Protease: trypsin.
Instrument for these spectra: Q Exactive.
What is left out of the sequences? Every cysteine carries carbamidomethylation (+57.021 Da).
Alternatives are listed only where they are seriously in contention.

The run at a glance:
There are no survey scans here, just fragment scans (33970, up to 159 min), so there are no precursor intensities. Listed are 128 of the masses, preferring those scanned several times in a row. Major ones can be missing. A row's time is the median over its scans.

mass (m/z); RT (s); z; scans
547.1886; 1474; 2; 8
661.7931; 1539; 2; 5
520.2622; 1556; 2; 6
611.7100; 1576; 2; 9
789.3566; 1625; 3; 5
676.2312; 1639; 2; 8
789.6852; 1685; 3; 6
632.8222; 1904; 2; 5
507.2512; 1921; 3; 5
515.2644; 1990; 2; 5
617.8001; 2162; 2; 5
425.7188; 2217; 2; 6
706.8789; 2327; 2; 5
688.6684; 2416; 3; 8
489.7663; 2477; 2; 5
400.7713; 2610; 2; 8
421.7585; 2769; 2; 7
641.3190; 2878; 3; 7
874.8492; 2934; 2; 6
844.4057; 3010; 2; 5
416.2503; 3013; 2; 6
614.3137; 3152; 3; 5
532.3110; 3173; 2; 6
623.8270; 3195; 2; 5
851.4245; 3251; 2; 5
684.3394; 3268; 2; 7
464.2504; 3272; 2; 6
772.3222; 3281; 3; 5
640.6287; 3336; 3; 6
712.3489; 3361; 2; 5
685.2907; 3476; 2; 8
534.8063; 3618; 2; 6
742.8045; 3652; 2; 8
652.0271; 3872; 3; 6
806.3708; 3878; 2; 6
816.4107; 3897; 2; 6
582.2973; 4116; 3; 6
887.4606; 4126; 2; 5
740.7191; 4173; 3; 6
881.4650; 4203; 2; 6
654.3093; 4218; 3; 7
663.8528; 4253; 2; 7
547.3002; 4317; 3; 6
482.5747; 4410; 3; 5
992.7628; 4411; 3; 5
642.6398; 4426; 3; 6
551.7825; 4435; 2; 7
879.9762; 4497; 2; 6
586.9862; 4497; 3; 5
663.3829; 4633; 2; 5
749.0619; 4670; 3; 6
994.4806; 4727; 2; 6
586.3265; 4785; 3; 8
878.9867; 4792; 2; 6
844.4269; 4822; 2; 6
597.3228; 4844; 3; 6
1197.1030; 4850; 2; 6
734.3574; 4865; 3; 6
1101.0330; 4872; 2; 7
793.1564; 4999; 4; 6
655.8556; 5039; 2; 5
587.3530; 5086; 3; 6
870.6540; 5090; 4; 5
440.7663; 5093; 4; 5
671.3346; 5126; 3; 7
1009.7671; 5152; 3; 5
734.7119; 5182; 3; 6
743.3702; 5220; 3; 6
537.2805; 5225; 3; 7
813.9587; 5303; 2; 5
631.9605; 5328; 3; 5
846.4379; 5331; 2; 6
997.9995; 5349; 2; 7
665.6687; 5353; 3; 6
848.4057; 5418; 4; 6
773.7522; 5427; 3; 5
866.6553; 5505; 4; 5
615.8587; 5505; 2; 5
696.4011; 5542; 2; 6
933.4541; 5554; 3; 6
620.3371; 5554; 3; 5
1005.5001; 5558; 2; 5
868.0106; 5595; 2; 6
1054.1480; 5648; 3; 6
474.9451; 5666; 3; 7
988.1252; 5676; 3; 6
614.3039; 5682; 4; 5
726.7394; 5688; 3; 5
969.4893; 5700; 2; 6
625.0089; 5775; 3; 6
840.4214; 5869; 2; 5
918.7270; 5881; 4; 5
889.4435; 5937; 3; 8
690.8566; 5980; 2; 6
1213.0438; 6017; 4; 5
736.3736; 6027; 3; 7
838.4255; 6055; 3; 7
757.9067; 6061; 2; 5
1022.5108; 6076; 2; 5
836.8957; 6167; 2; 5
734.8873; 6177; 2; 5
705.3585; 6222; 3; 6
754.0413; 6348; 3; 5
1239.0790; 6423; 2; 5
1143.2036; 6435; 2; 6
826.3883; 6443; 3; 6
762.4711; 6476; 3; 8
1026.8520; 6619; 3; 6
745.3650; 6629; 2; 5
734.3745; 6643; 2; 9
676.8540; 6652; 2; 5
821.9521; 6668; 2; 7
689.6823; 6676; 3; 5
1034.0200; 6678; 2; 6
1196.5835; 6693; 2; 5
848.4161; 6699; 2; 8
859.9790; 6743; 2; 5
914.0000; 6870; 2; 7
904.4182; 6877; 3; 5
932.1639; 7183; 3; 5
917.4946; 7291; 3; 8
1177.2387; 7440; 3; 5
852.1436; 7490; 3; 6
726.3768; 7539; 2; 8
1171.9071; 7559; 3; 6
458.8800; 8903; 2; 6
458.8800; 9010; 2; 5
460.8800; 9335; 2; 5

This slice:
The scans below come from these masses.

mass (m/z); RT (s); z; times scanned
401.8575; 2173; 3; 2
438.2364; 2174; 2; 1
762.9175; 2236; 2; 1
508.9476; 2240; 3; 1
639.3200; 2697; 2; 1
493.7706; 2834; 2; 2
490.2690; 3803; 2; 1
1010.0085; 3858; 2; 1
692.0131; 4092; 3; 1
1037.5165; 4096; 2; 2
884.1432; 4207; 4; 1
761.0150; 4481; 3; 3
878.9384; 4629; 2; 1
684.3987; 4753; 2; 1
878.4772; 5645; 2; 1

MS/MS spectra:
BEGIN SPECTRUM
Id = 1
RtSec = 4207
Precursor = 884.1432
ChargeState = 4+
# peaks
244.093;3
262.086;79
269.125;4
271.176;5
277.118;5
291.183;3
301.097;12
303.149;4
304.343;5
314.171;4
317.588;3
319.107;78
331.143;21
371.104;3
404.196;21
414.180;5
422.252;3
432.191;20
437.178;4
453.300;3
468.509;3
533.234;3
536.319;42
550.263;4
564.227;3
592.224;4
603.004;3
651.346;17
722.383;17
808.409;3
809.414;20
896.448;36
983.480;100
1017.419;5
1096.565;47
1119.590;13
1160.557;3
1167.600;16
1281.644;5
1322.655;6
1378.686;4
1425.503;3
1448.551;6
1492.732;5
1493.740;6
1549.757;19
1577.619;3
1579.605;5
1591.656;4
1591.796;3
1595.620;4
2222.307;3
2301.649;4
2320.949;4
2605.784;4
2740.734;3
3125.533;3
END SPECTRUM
Fragment annotation:
* 536.319 = y(4)
* 651.346 = y(5) +D
* 722.383 = y(6) +A
* 809.414 = y(7) +S
* 896.448 = y(8) +S
* 983.480 = y(9) +S
* 1096.565 = y(10) +L
* 1167.600 = y(11) +A
* 1281.644 = y(12) +N
* 1492.732 = y(14) +PN
* 1549.757 = y(15) +G
* 262.086 = b(2) +TC
* 319.107 = b(3) +G
* 432.191 = b(4) +L
* 592.224 = b(5) +C
* 271.176 = y(2)-NH3
* 301.097 = b(3)-H2O
* 414.180 = b(4)-H2O
* 404.196 = a(4)
* 564.227 = a(5)
* 269.125 = int GPN
* 331.143 = int CGL
* 1493.740 = y(14) isotope
Top hit: TCGLCGTYNHNSNDDFKGPNNALSSSADTFLR [toss-up, 40%]; other [toss-up, 60%]

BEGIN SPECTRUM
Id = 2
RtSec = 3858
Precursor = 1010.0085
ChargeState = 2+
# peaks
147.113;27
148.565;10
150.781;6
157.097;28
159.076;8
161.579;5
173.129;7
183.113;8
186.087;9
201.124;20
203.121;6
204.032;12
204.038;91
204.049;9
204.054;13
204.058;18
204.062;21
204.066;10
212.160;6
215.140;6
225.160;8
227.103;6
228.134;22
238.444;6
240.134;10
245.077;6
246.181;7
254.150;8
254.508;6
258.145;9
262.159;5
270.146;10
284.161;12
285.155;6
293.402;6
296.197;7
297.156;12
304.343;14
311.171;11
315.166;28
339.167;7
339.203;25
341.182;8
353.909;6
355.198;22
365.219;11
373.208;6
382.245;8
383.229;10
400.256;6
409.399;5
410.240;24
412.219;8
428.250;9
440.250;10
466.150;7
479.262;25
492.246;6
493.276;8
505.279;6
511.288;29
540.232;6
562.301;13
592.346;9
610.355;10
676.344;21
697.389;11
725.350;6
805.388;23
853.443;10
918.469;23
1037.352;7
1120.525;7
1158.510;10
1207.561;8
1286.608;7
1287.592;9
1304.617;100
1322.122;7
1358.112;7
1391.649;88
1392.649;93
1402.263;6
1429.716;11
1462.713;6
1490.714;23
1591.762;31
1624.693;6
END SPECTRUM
Fragment annotation:
* 147.113 = y(1) +K
* 246.181 = y(2) +V
* 505.279 = y(4) +QM
* 562.301 = y(5) +G
* 676.344 = y(6) +N
* 805.388 = y(7) +E
* 918.469 = y(8) +I
* 1120.525 = y(10) +SD
* 1207.561 = y(11) +S
* 1304.617 = y(12) +P
* 1391.649 = y(13) +S
* 1490.714 = y(14) +V
* 1591.762 = y(15) +T
* 157.097 = b(2) +GV
* 228.134 = b(3) +A
* 315.166 = b(4) +S
* 428.250 = b(5) +L
* 1286.608 = y(12)-H2O
* 1287.592 = y(12)-NH3
* 297.156 = b(4)-H2O
* 410.240 = b(5)-H2O
* 511.288 = b(6)-H2O
* 610.355 = b(7)-H2O
* 697.389 = b(8)-H2O
* 400.256 = a(5)
* 159.076 = int AS
* 173.129 = int SL-CO
* 183.113 = int SL-H2O
* 186.087 = int GQ
* 201.124 = int SL
* 215.140 = int LT
* 240.134 = int VAS-H2O
* 258.145 = int VAS
* 284.161 = int VSP
* 373.208 = int ASLT
* 1392.649 = y(13) isotope
Top hit: GVASLTVSPSSDIENGQMVK [near certain, 99%]

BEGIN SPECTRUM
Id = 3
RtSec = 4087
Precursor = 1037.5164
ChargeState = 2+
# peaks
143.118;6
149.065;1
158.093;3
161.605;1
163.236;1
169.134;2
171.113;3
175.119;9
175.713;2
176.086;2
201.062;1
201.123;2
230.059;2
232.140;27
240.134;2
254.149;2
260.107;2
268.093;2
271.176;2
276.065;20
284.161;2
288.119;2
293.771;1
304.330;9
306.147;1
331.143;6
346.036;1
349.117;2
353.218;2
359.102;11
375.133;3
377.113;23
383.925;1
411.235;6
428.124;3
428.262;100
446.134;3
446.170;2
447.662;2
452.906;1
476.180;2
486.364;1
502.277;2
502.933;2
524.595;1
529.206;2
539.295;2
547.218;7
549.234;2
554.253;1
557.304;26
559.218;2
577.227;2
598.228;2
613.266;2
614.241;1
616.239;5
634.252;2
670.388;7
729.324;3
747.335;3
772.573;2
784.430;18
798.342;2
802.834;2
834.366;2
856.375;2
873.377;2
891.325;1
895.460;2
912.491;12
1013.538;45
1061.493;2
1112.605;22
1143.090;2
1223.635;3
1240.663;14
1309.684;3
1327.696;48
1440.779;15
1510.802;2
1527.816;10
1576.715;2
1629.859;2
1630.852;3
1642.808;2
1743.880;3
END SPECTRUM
Fragment annotation:
* 175.119 = y(1) +R
* 232.140 = y(2) +G
* 428.262 = y(4) +PV
* 557.304 = y(5) +E
* 670.388 = y(6) +I
* 784.430 = y(7) +N
* 912.491 = y(8) +Q
* 1013.538 = y(9) +T
* 1112.605 = y(10) +V
* 1240.663 = y(11) +Q
* 1327.696 = y(12) +S
* 1440.779 = y(13) +L
* 1527.816 = y(14) +S
* 1743.880 = y(16) +DT
* 171.113 = b(2) +AV
* 331.143 = b(3) +C
* 446.170 = b(4) +D
* 547.218 = b(5) +T
* 634.252 = b(6) +S
* 747.335 = b(7) +L
* 834.366 = b(8) +S
* 1061.493 = b(10) +QV
* 158.093 = y(1)-NH3
* 411.235 = y(4)-NH3
* 539.295 = y(5)-H2O
* 895.460 = y(8)-NH3
* 1223.635 = y(11)-NH3
* 1309.684 = y(12)-H2O
* 529.206 = b(5)-H2O
* 616.239 = b(6)-H2O
* 729.324 = b(7)-H2O
* 143.118 = a(2)
* 201.123 = int SL
* 254.149 = int PVG
* 260.107 = int VC
* 276.065 = int CD
* 359.102 = int CDT-H2O
* 375.133 = int VCD
* 377.113 = int CDT
* 476.180 = int VCDT
Top hit: AVCDTSLSQVTQNIEPVGR [near certain, 99%]

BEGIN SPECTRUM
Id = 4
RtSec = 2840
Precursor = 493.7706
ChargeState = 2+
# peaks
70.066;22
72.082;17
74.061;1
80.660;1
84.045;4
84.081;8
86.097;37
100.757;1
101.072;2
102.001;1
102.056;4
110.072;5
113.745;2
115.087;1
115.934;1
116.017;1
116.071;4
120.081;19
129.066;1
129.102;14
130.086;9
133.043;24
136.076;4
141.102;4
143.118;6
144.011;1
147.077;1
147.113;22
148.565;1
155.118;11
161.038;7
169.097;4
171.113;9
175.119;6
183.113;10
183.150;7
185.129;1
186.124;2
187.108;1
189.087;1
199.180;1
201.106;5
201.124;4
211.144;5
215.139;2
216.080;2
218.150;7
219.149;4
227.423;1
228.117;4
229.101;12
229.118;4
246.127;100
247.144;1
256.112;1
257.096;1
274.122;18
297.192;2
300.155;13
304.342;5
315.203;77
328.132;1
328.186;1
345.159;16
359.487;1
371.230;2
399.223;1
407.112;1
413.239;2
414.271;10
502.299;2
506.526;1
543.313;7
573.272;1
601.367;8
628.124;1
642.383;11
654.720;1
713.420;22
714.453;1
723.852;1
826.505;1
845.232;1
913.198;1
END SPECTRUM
Fragment annotation:
* 147.113 = y(1) +K
* 218.150 = y(2) +A
* 315.203 = y(3) +P
* 414.271 = y(4) +V
* 543.313 = y(5) +E
* 642.383 = y(6) +V
* 713.420 = y(7) +A
* 826.505 = y(8) +L
* 274.122 = b(2) +CL
* 345.159 = b(3) +A
* 573.272 = b(5) +VE
* 129.102 = y(1)-H2O
* 130.086 = y(1)-NH3
* 201.124 = y(2)-NH3
* 297.192 = y(3)-H2O
* 256.112 = b(2)-H2O
* 133.043 = a(1)
* 246.127 = a(2)
* 141.102 = int PA-CO
* 143.118 = int AV-CO
* 169.097 = int PA
* 171.113 = int AV
* 185.129 = int LA
* 229.118 = int VE
* 300.155 = int AVE
* 328.186 = int VEV
* 399.223 = int AVEV
* 413.239 = int LAVE
* 70.066 = imm(P)
* 72.082 = imm(V)
* 84.045 = imm(E-H2O)
* 84.081 = imm(K-NH3)
* 86.097 = imm(L/I)
* 102.056 = imm(E)
Top hit: CLAVEVPAK [near certain, 99%]

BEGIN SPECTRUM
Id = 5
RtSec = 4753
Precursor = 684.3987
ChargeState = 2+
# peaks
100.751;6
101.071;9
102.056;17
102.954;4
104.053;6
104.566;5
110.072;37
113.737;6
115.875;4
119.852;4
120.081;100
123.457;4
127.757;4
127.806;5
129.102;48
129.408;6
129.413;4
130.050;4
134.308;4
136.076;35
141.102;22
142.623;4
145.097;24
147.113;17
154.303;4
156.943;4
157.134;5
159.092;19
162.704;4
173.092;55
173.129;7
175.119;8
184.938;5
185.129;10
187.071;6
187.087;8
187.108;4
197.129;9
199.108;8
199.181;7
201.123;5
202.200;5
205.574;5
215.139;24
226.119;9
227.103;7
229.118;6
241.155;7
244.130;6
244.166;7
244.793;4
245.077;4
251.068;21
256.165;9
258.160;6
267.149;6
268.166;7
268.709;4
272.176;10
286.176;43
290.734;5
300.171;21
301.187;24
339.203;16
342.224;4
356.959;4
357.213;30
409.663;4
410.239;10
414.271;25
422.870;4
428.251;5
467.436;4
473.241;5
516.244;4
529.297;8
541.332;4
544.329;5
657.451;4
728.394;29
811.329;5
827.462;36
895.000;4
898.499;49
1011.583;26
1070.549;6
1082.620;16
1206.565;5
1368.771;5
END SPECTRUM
Fragment annotation:
* 147.113 = y(1) +K
* 244.166 = y(2) +P
* 301.187 = y(3) +G
* 414.271 = y(4) +L
* 529.297 = y(5) +D
* 728.394 = y(7) +AQ
* 827.462 = y(8) +V
* 898.499 = y(9) +A
* 1011.583 = y(10) +L
* 1082.620 = y(11) +A
* 173.092 = b(2) +TA
* 286.176 = b(3) +L
* 357.213 = b(4) +A
* 541.332 = b(6) +LA
* 129.102 = y(1)-H2O
* 268.166 = b(3)-H2O
* 339.203 = b(4)-H2O
* 145.097 = a(2)
* 256.165 = int ALA
* 101.071 = imm(Q)
Top hit: TALALAVAQDLGPK [near certain, 99%]

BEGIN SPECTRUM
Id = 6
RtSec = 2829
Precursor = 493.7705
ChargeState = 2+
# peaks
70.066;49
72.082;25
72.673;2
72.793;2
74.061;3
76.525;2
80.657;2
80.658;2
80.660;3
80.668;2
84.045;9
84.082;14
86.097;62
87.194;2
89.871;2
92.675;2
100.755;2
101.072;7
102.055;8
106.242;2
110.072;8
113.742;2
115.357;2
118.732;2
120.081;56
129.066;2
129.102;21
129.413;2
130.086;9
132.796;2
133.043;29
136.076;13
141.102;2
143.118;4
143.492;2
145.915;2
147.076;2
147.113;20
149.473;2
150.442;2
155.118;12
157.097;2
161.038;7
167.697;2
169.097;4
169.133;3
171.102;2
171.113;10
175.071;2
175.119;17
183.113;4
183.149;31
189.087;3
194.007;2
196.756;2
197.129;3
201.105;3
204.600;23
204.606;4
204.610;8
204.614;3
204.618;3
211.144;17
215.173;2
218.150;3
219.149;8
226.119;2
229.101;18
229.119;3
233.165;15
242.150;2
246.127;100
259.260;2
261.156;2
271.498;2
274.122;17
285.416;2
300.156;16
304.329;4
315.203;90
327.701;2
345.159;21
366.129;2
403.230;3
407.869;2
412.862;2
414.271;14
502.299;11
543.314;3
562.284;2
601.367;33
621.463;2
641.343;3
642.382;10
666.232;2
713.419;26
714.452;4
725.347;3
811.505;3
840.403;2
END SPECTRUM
The same precursor as scan 4 and at about the same time. Shared peaks include scan 4's b(3), y(1), y(2), y(3), y(4), y(5), y(6) and y(7).
Fragment annotation:
* 147.113 = y(1) +K
* 218.150 = y(2) +A
* 315.203 = y(3) +P
* 414.271 = y(4) +V
* 543.314 = y(5) +E
* 642.382 = y(6) +V
* 713.419 = y(7) +A
* 274.122 = b(2) +CL
* 345.159 = b(3) +A
* 129.102 = y(1)-H2O
* 130.086 = y(1)-NH3
* 133.043 = a(1)
* 246.127 = a(2)
* 141.102 = int PA-CO
* 143.118 = int AV-CO
* 169.097 = int PA
* 169.133 = int VP-CO
* 171.113 = int AV
* 197.129 = int VP
* 229.119 = int VE
* 300.156 = int AVE
* 70.066 = imm(P)
* 72.082 = imm(V)
* 84.045 = imm(E-H2O)
* 84.082 = imm(K-NH3)
* 86.097 = imm(L/I)
* 102.055 = imm(E)
Top hit: CLAVEVPAK [near certain, 99%]

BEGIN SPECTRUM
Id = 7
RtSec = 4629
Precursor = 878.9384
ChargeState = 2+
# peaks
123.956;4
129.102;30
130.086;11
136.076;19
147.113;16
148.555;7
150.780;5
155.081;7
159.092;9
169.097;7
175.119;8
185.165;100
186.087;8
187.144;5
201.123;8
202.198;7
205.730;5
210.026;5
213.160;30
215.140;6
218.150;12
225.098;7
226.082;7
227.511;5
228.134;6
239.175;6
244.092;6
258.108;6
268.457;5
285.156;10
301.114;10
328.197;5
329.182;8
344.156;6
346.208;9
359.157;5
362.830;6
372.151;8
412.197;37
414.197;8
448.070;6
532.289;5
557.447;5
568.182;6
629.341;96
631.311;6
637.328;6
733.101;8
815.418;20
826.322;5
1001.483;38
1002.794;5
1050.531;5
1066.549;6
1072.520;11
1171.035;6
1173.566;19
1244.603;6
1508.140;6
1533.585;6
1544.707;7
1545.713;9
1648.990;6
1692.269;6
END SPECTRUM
Fragment annotation:
* 147.113 = y(1) +K
* 218.150 = y(2) +A
* 346.208 = y(3) +Q
* 532.289 = y(4) +W
* 629.341 = y(5) +P
* 815.418 = y(6) +W
* 1001.483 = y(8) +GE
* 1072.520 = y(9) +A
* 1173.566 = y(10) +T
* 1244.603 = y(11) +A
* 1544.707 = y(15)
* 213.160 = b(2) +VI
* 129.102 = y(1)-H2O
* 130.086 = y(1)-NH3
* 201.123 = y(2)-NH3
* 328.197 = y(3)-H2O
* 329.182 = y(3)-NH3
* 185.165 = a(2)
* 186.087 = int GGA
* 228.134 = int IGG
* 244.092 = int GAD
* 258.108 = int ADA
* 301.114 = int GGAD
* 359.157 = int ADAT
* 412.197 = int PWQ
* 159.092 = imm(W)
* 1545.713 = y(15) isotope
Top hit: VIGGADATAGEWPWQAK [near certain, 99%]

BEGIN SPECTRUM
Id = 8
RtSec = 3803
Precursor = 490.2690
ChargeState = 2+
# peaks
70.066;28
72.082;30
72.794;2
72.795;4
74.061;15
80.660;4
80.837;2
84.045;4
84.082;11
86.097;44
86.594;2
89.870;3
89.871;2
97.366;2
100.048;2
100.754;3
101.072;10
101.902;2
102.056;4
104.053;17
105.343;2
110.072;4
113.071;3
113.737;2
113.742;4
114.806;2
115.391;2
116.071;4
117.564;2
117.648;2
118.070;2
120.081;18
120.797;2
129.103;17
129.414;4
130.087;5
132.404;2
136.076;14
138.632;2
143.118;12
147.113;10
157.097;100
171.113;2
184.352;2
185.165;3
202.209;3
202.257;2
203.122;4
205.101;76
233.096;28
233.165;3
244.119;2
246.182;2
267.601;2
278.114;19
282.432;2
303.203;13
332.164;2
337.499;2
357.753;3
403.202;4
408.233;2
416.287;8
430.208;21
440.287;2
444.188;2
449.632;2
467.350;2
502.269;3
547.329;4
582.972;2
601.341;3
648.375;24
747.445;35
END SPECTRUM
Fragment annotation:
* 147.113 = y(1) +K
* 246.182 = y(2) +V
* 303.203 = y(3) +G
* 416.287 = y(4) +L
* 547.329 = y(5) +M
* 648.375 = y(6) +T
* 747.445 = y(7) +V
* 233.096 = b(2) +TM
* 332.164 = b(3) +V
* 129.103 = y(1)-H2O
* 130.087 = y(1)-NH3
* 74.061 = a(1)
* 205.101 = a(2)
* 143.118 = int LG-CO
* 157.097 = int GV
* 171.113 = int LG
* 403.202 = int TMLG
* 72.082 = imm(V)
* 84.082 = imm(K-NH3)
* 86.097 = imm(L/I)
* 104.053 = imm(M)
Top hit: TMVTMLGVK [near certain, 99%]

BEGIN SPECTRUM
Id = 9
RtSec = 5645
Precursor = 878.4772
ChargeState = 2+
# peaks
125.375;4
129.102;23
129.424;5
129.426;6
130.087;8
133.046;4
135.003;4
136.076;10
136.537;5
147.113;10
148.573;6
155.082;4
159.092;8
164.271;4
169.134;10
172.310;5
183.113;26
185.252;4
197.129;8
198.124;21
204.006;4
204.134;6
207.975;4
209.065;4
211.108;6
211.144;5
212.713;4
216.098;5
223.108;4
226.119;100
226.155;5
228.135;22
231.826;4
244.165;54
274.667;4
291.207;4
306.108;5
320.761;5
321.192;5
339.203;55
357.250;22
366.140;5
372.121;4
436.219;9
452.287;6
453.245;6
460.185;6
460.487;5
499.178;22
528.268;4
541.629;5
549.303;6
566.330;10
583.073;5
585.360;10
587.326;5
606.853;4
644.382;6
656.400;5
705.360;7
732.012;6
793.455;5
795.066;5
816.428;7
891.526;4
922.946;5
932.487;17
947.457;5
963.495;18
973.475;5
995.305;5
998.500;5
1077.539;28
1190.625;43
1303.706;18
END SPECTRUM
Fragment annotation:
* 147.113 = y(1) +K
* 244.165 = y(2) +P
* 357.250 = y(3) +L
* 585.360 = y(5) +LD
* 656.400 = y(6) +A
* 816.428 = y(7) +C
* 963.495 = y(8) +F
* 1077.539 = y(9) +N
* 1190.625 = y(10) +L
* 1303.706 = y(11) +L
* 228.135 = b(2) +LN
* 453.245 = b(4) +PQ
* 566.330 = b(5) +L
* 793.455 = b(7) +LN
* 129.102 = y(1)-H2O
* 130.087 = y(1)-NH3
* 226.155 = y(2)-H2O
* 211.108 = b(2)-NH3
* 436.219 = b(4)-NH3
* 549.303 = b(5)-NH3
* 339.203 = int PQL
* 452.287 = int PQLL
* 460.185 = int CALD
Top hit: LNPQLLNFCALDLPK [near certain, 99%]

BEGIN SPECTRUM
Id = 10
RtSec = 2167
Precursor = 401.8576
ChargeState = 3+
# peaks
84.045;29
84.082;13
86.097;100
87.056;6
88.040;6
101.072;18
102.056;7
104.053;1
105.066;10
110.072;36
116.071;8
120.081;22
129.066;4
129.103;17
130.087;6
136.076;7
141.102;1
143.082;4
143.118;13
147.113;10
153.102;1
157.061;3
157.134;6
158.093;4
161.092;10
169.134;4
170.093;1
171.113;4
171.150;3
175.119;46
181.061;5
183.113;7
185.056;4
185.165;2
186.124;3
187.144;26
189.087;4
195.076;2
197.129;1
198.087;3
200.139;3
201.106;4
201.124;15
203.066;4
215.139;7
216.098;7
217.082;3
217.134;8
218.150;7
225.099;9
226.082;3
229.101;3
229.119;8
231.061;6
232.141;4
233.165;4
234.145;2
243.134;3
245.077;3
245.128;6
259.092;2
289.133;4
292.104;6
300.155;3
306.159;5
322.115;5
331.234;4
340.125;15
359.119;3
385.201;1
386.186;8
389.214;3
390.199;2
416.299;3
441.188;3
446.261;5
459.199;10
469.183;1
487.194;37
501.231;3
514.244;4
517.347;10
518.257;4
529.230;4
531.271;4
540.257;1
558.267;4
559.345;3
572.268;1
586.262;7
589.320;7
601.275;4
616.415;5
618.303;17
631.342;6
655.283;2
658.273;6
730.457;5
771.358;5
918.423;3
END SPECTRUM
Fragment annotation:
* 175.119 = y(1) +R
* 232.141 = y(2) +G
* 529.230 = y(4) +CH
* 658.273 = y(5) +E
* 771.358 = y(6) +I
* 386.186 = y(6)^2+
* 918.423 = y(7) +F
* 189.087 = b(2) +TS
* 158.093 = y(1)-NH3
* 161.092 = a(2)
* 84.045 = imm(E-H2O)
* 86.097 = imm(L/I)
* 102.056 = imm(E)
* 110.072 = imm(H)
* 120.081 = imm(F)
Top hit: TSPFIECHGR [near certain, 99%]

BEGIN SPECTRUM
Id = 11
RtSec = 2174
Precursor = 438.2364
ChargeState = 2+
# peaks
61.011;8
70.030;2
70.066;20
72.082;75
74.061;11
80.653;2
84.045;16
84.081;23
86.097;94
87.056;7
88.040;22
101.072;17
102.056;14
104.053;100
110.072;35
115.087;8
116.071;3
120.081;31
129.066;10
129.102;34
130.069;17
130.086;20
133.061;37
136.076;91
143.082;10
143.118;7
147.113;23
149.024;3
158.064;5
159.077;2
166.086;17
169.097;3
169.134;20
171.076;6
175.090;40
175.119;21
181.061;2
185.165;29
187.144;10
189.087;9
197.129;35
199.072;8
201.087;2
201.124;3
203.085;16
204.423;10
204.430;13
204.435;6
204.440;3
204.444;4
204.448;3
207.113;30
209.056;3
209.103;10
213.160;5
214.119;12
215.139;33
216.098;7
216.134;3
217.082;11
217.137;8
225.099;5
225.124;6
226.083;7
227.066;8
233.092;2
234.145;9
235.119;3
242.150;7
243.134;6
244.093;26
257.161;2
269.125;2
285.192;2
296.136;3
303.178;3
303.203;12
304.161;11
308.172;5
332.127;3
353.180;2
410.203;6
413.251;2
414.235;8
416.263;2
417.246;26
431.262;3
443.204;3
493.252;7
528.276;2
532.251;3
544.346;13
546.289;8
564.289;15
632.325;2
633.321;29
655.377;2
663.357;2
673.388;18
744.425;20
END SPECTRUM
Fragment annotation:
* 147.113 = y(1) +K
* 303.203 = y(3) +GV
* 431.262 = y(4) +Q
* 216.134 = y(4)^2+
* 544.346 = y(5) +I
* 673.388 = y(6) +E
* 744.425 = y(7) +A
* 203.085 = b(2) +MA
* 332.127 = b(3) +E
* 129.102 = y(1)-H2O
* 130.086 = y(1)-NH3
* 285.192 = y(3)-H2O
* 413.251 = y(4)-H2O
* 414.235 = y(4)-NH3
* 655.377 = y(6)-H2O
* 175.090 = a(2)
* 72.082 = imm(V)
* 84.045 = imm(E-H2O)
* 84.081 = imm(K-NH3)
* 86.097 = imm(L/I)
* 101.072 = imm(Q)
* 102.056 = imm(E)
* 104.053 = imm(M)
Top hit: MAEIQGVK [near certain, 99%]

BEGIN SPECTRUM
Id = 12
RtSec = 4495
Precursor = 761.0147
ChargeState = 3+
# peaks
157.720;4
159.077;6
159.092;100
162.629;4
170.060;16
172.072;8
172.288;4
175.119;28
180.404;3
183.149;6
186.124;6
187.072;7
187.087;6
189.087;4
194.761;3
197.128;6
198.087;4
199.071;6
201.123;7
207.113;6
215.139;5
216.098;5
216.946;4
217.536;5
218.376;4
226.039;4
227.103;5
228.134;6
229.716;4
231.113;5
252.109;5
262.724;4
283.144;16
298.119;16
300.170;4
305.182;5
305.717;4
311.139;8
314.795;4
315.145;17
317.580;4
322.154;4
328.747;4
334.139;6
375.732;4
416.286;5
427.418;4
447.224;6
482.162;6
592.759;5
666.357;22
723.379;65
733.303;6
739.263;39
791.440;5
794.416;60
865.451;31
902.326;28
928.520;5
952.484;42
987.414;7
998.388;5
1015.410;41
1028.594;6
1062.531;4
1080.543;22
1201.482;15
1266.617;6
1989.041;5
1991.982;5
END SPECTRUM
Fragment annotation:
* 175.119 = y(1) +R
* 666.357 = y(6)
* 723.379 = y(7) +G
* 794.416 = y(8) +A
* 865.451 = y(9) +A
* 952.484 = y(10) +S
* 1080.543 = y(11) +Q
* 1266.617 = y(12) +W
* 252.109 = b(2) +HN
* 482.162 = b(4) +DD
* 739.263 = b(6) +EQ
* 902.326 = b(7) +Y
* 1015.410 = b(8) +L
* 1201.482 = b(9) +W
* 1062.531 = y(11)-H2O
* 998.388 = b(8)-NH3
* 987.414 = a(8)
* 159.077 = int SA
* 198.087 = int QS-H2O
* 201.123 = int TV
* 216.098 = int QS
* 300.170 = int LW
* 315.145 = int WQ
* 159.092 = imm(W)
Top hit: HNDDEQYLWQSAAGGSFTVR [near certain, 99%]

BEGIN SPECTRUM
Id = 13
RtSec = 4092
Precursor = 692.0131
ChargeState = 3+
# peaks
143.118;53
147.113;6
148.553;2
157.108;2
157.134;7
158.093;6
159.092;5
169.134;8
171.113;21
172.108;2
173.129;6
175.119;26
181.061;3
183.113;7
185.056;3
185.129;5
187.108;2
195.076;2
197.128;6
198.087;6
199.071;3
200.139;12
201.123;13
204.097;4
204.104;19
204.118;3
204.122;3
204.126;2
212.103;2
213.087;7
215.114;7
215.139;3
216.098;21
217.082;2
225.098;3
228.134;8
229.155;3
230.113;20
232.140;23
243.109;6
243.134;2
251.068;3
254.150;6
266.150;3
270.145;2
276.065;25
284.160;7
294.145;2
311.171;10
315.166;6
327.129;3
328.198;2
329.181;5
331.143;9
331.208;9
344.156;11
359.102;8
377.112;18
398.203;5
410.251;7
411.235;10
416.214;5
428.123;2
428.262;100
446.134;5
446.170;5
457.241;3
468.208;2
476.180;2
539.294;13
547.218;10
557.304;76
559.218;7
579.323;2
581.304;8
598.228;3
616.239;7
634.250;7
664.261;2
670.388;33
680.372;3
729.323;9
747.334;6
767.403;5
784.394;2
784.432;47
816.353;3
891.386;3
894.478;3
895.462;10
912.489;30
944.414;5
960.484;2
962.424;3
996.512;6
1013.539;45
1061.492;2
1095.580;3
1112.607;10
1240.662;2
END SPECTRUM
The same neutral mass as scan 3, in a different charge state and at about the same time. Shared peaks include that scan's y(4), y(5), y(6), y(7), y(8), y(9), y(10) and y(11).
Fragment annotation:
* 175.119 = y(1) +R
* 232.140 = y(2) +G
* 331.208 = y(3) +V
* 428.262 = y(4) +P
* 557.304 = y(5) +E
* 670.388 = y(6) +I
* 784.432 = y(7) +N
* 912.489 = y(8) +Q
* 1013.539 = y(9) +T
* 1112.607 = y(10) +V
* 1240.662 = y(11) +Q
* 171.113 = b(2) +AV
* 331.143 = b(3) +C
* 446.170 = b(4) +D
* 547.218 = b(5) +T
* 634.250 = b(6) +S
* 747.334 = b(7) +L
* 962.424 = b(9) +SQ
* 1061.492 = b(10) +V
* 157.108 = y(1)-H2O
* 158.093 = y(1)-NH3
* 215.114 = y(2)-NH3
* 410.251 = y(4)-H2O
* 411.235 = y(4)-NH3
* 539.294 = y(5)-H2O
* 767.403 = y(7)-NH3
* 894.478 = y(8)-H2O
* 895.462 = y(8)-NH3
* 996.512 = y(9)-NH3
* 1095.580 = y(10)-NH3
* 616.239 = b(6)-H2O
* 729.323 = b(7)-H2O
* 816.353 = b(8)-H2O
* 944.414 = b(9)-H2O
* 143.118 = a(2)
* 169.134 = int PV-CO
* 173.129 = int SL-CO
* 183.113 = int SL-H2O
* 197.128 = int PV
* 198.087 = int SQ-H2O
* 199.071 = int DT-H2O
* 200.139 = int QV-CO
* 201.123 = int SL
* 212.103 = int TQ-H2O
* 215.139 = int IE-CO
* 216.098 = int SQ
* 217.082 = int DT
* 228.134 = int QV
* 230.113 = int TQ
* 243.109 = int QN
* 243.134 = int IE
* 254.150 = int PVG
* 276.065 = int CD
* 311.171 = int LSQ-H2O
* 315.166 = int SQV
* 329.181 = int LSQ
* 344.156 = int TQN
* 359.102 = int CDT-H2O
* 377.112 = int CDT
* 416.214 = int SLSQ
* 457.241 = int QVTQ
* 476.180 = int VCDT
Top hit: AVCDTSLSQVTQNIEPVGR [near certain, 99%]

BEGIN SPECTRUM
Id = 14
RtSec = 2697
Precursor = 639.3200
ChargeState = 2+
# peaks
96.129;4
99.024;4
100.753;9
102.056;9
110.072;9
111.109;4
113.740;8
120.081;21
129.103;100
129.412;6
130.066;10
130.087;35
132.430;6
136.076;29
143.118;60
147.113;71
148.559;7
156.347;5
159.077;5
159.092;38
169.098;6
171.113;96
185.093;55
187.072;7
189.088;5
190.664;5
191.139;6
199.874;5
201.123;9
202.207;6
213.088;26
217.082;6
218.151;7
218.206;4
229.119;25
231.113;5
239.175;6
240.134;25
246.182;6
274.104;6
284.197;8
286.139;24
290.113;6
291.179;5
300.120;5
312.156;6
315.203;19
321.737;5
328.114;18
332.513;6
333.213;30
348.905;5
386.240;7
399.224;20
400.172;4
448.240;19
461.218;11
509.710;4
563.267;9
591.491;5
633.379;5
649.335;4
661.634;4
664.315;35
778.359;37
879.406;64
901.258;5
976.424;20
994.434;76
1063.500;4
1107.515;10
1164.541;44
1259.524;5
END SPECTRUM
Fragment annotation:
* 147.113 = y(1) +K
* 246.182 = y(2) +V
* 333.213 = y(3) +S
* 448.240 = y(4) +D
* 563.267 = y(5) +D
* 664.315 = y(6) +T
* 778.359 = y(7) +N
* 879.406 = y(8) +T
* 994.434 = y(9) +D
* 1107.515 = y(10) +L
* 1164.541 = y(11) +G
* 171.113 = b(2) +LG
* 284.197 = b(3) +L
* 399.224 = b(4) +D
* 129.103 = y(1)-H2O
* 130.087 = y(1)-NH3
* 315.203 = y(3)-H2O
* 976.424 = y(9)-H2O
* 143.118 = a(2)
* 189.088 = int DT-CO
* 201.123 = int LD-CO
* 217.082 = int DT
* 229.119 = int LD
* 286.139 = int GLD
Top hit: LGLDTNTDDSVK [very likely, 90%]

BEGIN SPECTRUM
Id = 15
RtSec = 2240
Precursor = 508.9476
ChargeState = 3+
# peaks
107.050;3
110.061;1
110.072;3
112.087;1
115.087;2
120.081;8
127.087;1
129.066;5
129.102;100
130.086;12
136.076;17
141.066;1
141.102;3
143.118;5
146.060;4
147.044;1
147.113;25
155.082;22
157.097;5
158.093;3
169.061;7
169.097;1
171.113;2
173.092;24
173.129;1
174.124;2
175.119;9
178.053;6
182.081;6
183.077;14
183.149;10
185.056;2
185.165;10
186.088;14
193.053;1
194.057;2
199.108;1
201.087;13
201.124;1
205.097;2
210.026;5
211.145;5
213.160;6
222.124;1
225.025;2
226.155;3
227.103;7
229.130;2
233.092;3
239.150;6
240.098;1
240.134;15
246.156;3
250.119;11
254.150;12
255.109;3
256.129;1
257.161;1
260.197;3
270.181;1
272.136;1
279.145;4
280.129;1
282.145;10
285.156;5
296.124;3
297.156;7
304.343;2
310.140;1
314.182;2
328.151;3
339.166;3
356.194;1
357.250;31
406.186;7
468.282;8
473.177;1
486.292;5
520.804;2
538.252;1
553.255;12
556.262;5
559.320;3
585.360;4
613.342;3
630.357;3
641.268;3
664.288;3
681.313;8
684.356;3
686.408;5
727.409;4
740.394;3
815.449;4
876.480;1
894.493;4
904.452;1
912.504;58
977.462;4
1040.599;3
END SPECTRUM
Fragment annotation:
* 147.113 = y(1) +K
* 260.197 = y(2) +I
* 357.250 = y(3) +P
* 486.292 = y(4) +E
* 585.360 = y(5) +V
* 686.408 = y(6) +T
* 815.449 = y(7) +E
* 912.504 = y(8) +P
* 1040.599 = y(9) +K
* 520.804 = y(9)^2+
* 201.087 = b(2) +EA
* 129.102 = y(1)-H2O
* 130.086 = y(1)-NH3
* 468.282 = y(4)-H2O
* 894.493 = y(8)-H2O
* 183.077 = b(2)-H2O
* 282.145 = b(3)-H2O
* 339.166 = b(4)-H2O
* 173.092 = a(2)
* 285.156 = int VGQ
* 310.140 = int PET-H2O
* 314.182 = int GQK
* 328.151 = int PET
* 356.194 = int AVGQ
* 556.262 = int PETVE
Top hit: EAVGQKPETVEPIK [near certain, 99%]

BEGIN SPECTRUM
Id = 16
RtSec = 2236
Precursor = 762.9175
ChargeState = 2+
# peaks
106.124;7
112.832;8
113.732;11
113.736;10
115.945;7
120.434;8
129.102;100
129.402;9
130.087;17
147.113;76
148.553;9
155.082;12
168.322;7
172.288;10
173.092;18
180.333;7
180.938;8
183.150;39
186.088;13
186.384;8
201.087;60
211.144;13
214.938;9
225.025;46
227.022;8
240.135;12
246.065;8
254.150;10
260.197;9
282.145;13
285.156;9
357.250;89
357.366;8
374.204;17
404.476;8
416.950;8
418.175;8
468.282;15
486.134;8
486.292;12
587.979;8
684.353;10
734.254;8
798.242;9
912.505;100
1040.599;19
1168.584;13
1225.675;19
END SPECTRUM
Same neutral mass as scan 15, at another charge and at about the same time. Shared peaks include scan 15's b(2), y(1), y(2), y(3), y(4), y(8) and y(9).
Fragment annotation:
* 147.113 = y(1) +K
* 260.197 = y(2) +I
* 357.250 = y(3) +P
* 486.292 = y(4) +E
* 912.505 = y(8)
* 1040.599 = y(9) +K
* 1225.675 = y(11) +GQ
* 201.087 = b(2) +EA
* 1168.584 = b(11)
* 129.102 = y(1)-H2O
* 130.087 = y(1)-NH3
* 468.282 = y(4)-H2O
* 282.145 = b(3)-H2O
* 173.092 = a(2)
* 183.150 = int PI-CO
* 186.088 = int GQ
* 211.144 = int PI
* 285.156 = int VGQ
Top hit: EAVGQKPETVEPIK [near certain, 99%]

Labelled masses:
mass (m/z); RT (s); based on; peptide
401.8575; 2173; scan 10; TSPFIECHGR
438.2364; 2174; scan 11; MAEIQGVK
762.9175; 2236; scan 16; EAVGQKPETVEPIK
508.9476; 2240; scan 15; EAVGQKPETVEPIK
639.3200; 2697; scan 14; LGLDTNTDDSVK
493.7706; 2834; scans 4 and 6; CLAVEVPAK
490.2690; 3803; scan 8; TMVTMLGVK
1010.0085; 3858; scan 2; GVASLTVSPSSDIENGQMVK
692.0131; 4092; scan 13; AVCDTSLSQVTQNIEPVGR
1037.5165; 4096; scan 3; AVCDTSLSQVTQNIEPVGR
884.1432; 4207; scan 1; TCGLCGTYNHNSNDDFKGPNNALSSSADTFLR (only a guess)
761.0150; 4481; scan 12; HNDDEQYLWQSAAGGSFTVR
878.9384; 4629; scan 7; VIGGADATAGEWPWQAK
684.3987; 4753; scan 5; TALALAVAQDLGPK
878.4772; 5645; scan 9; LNPQLLNFCALDLPK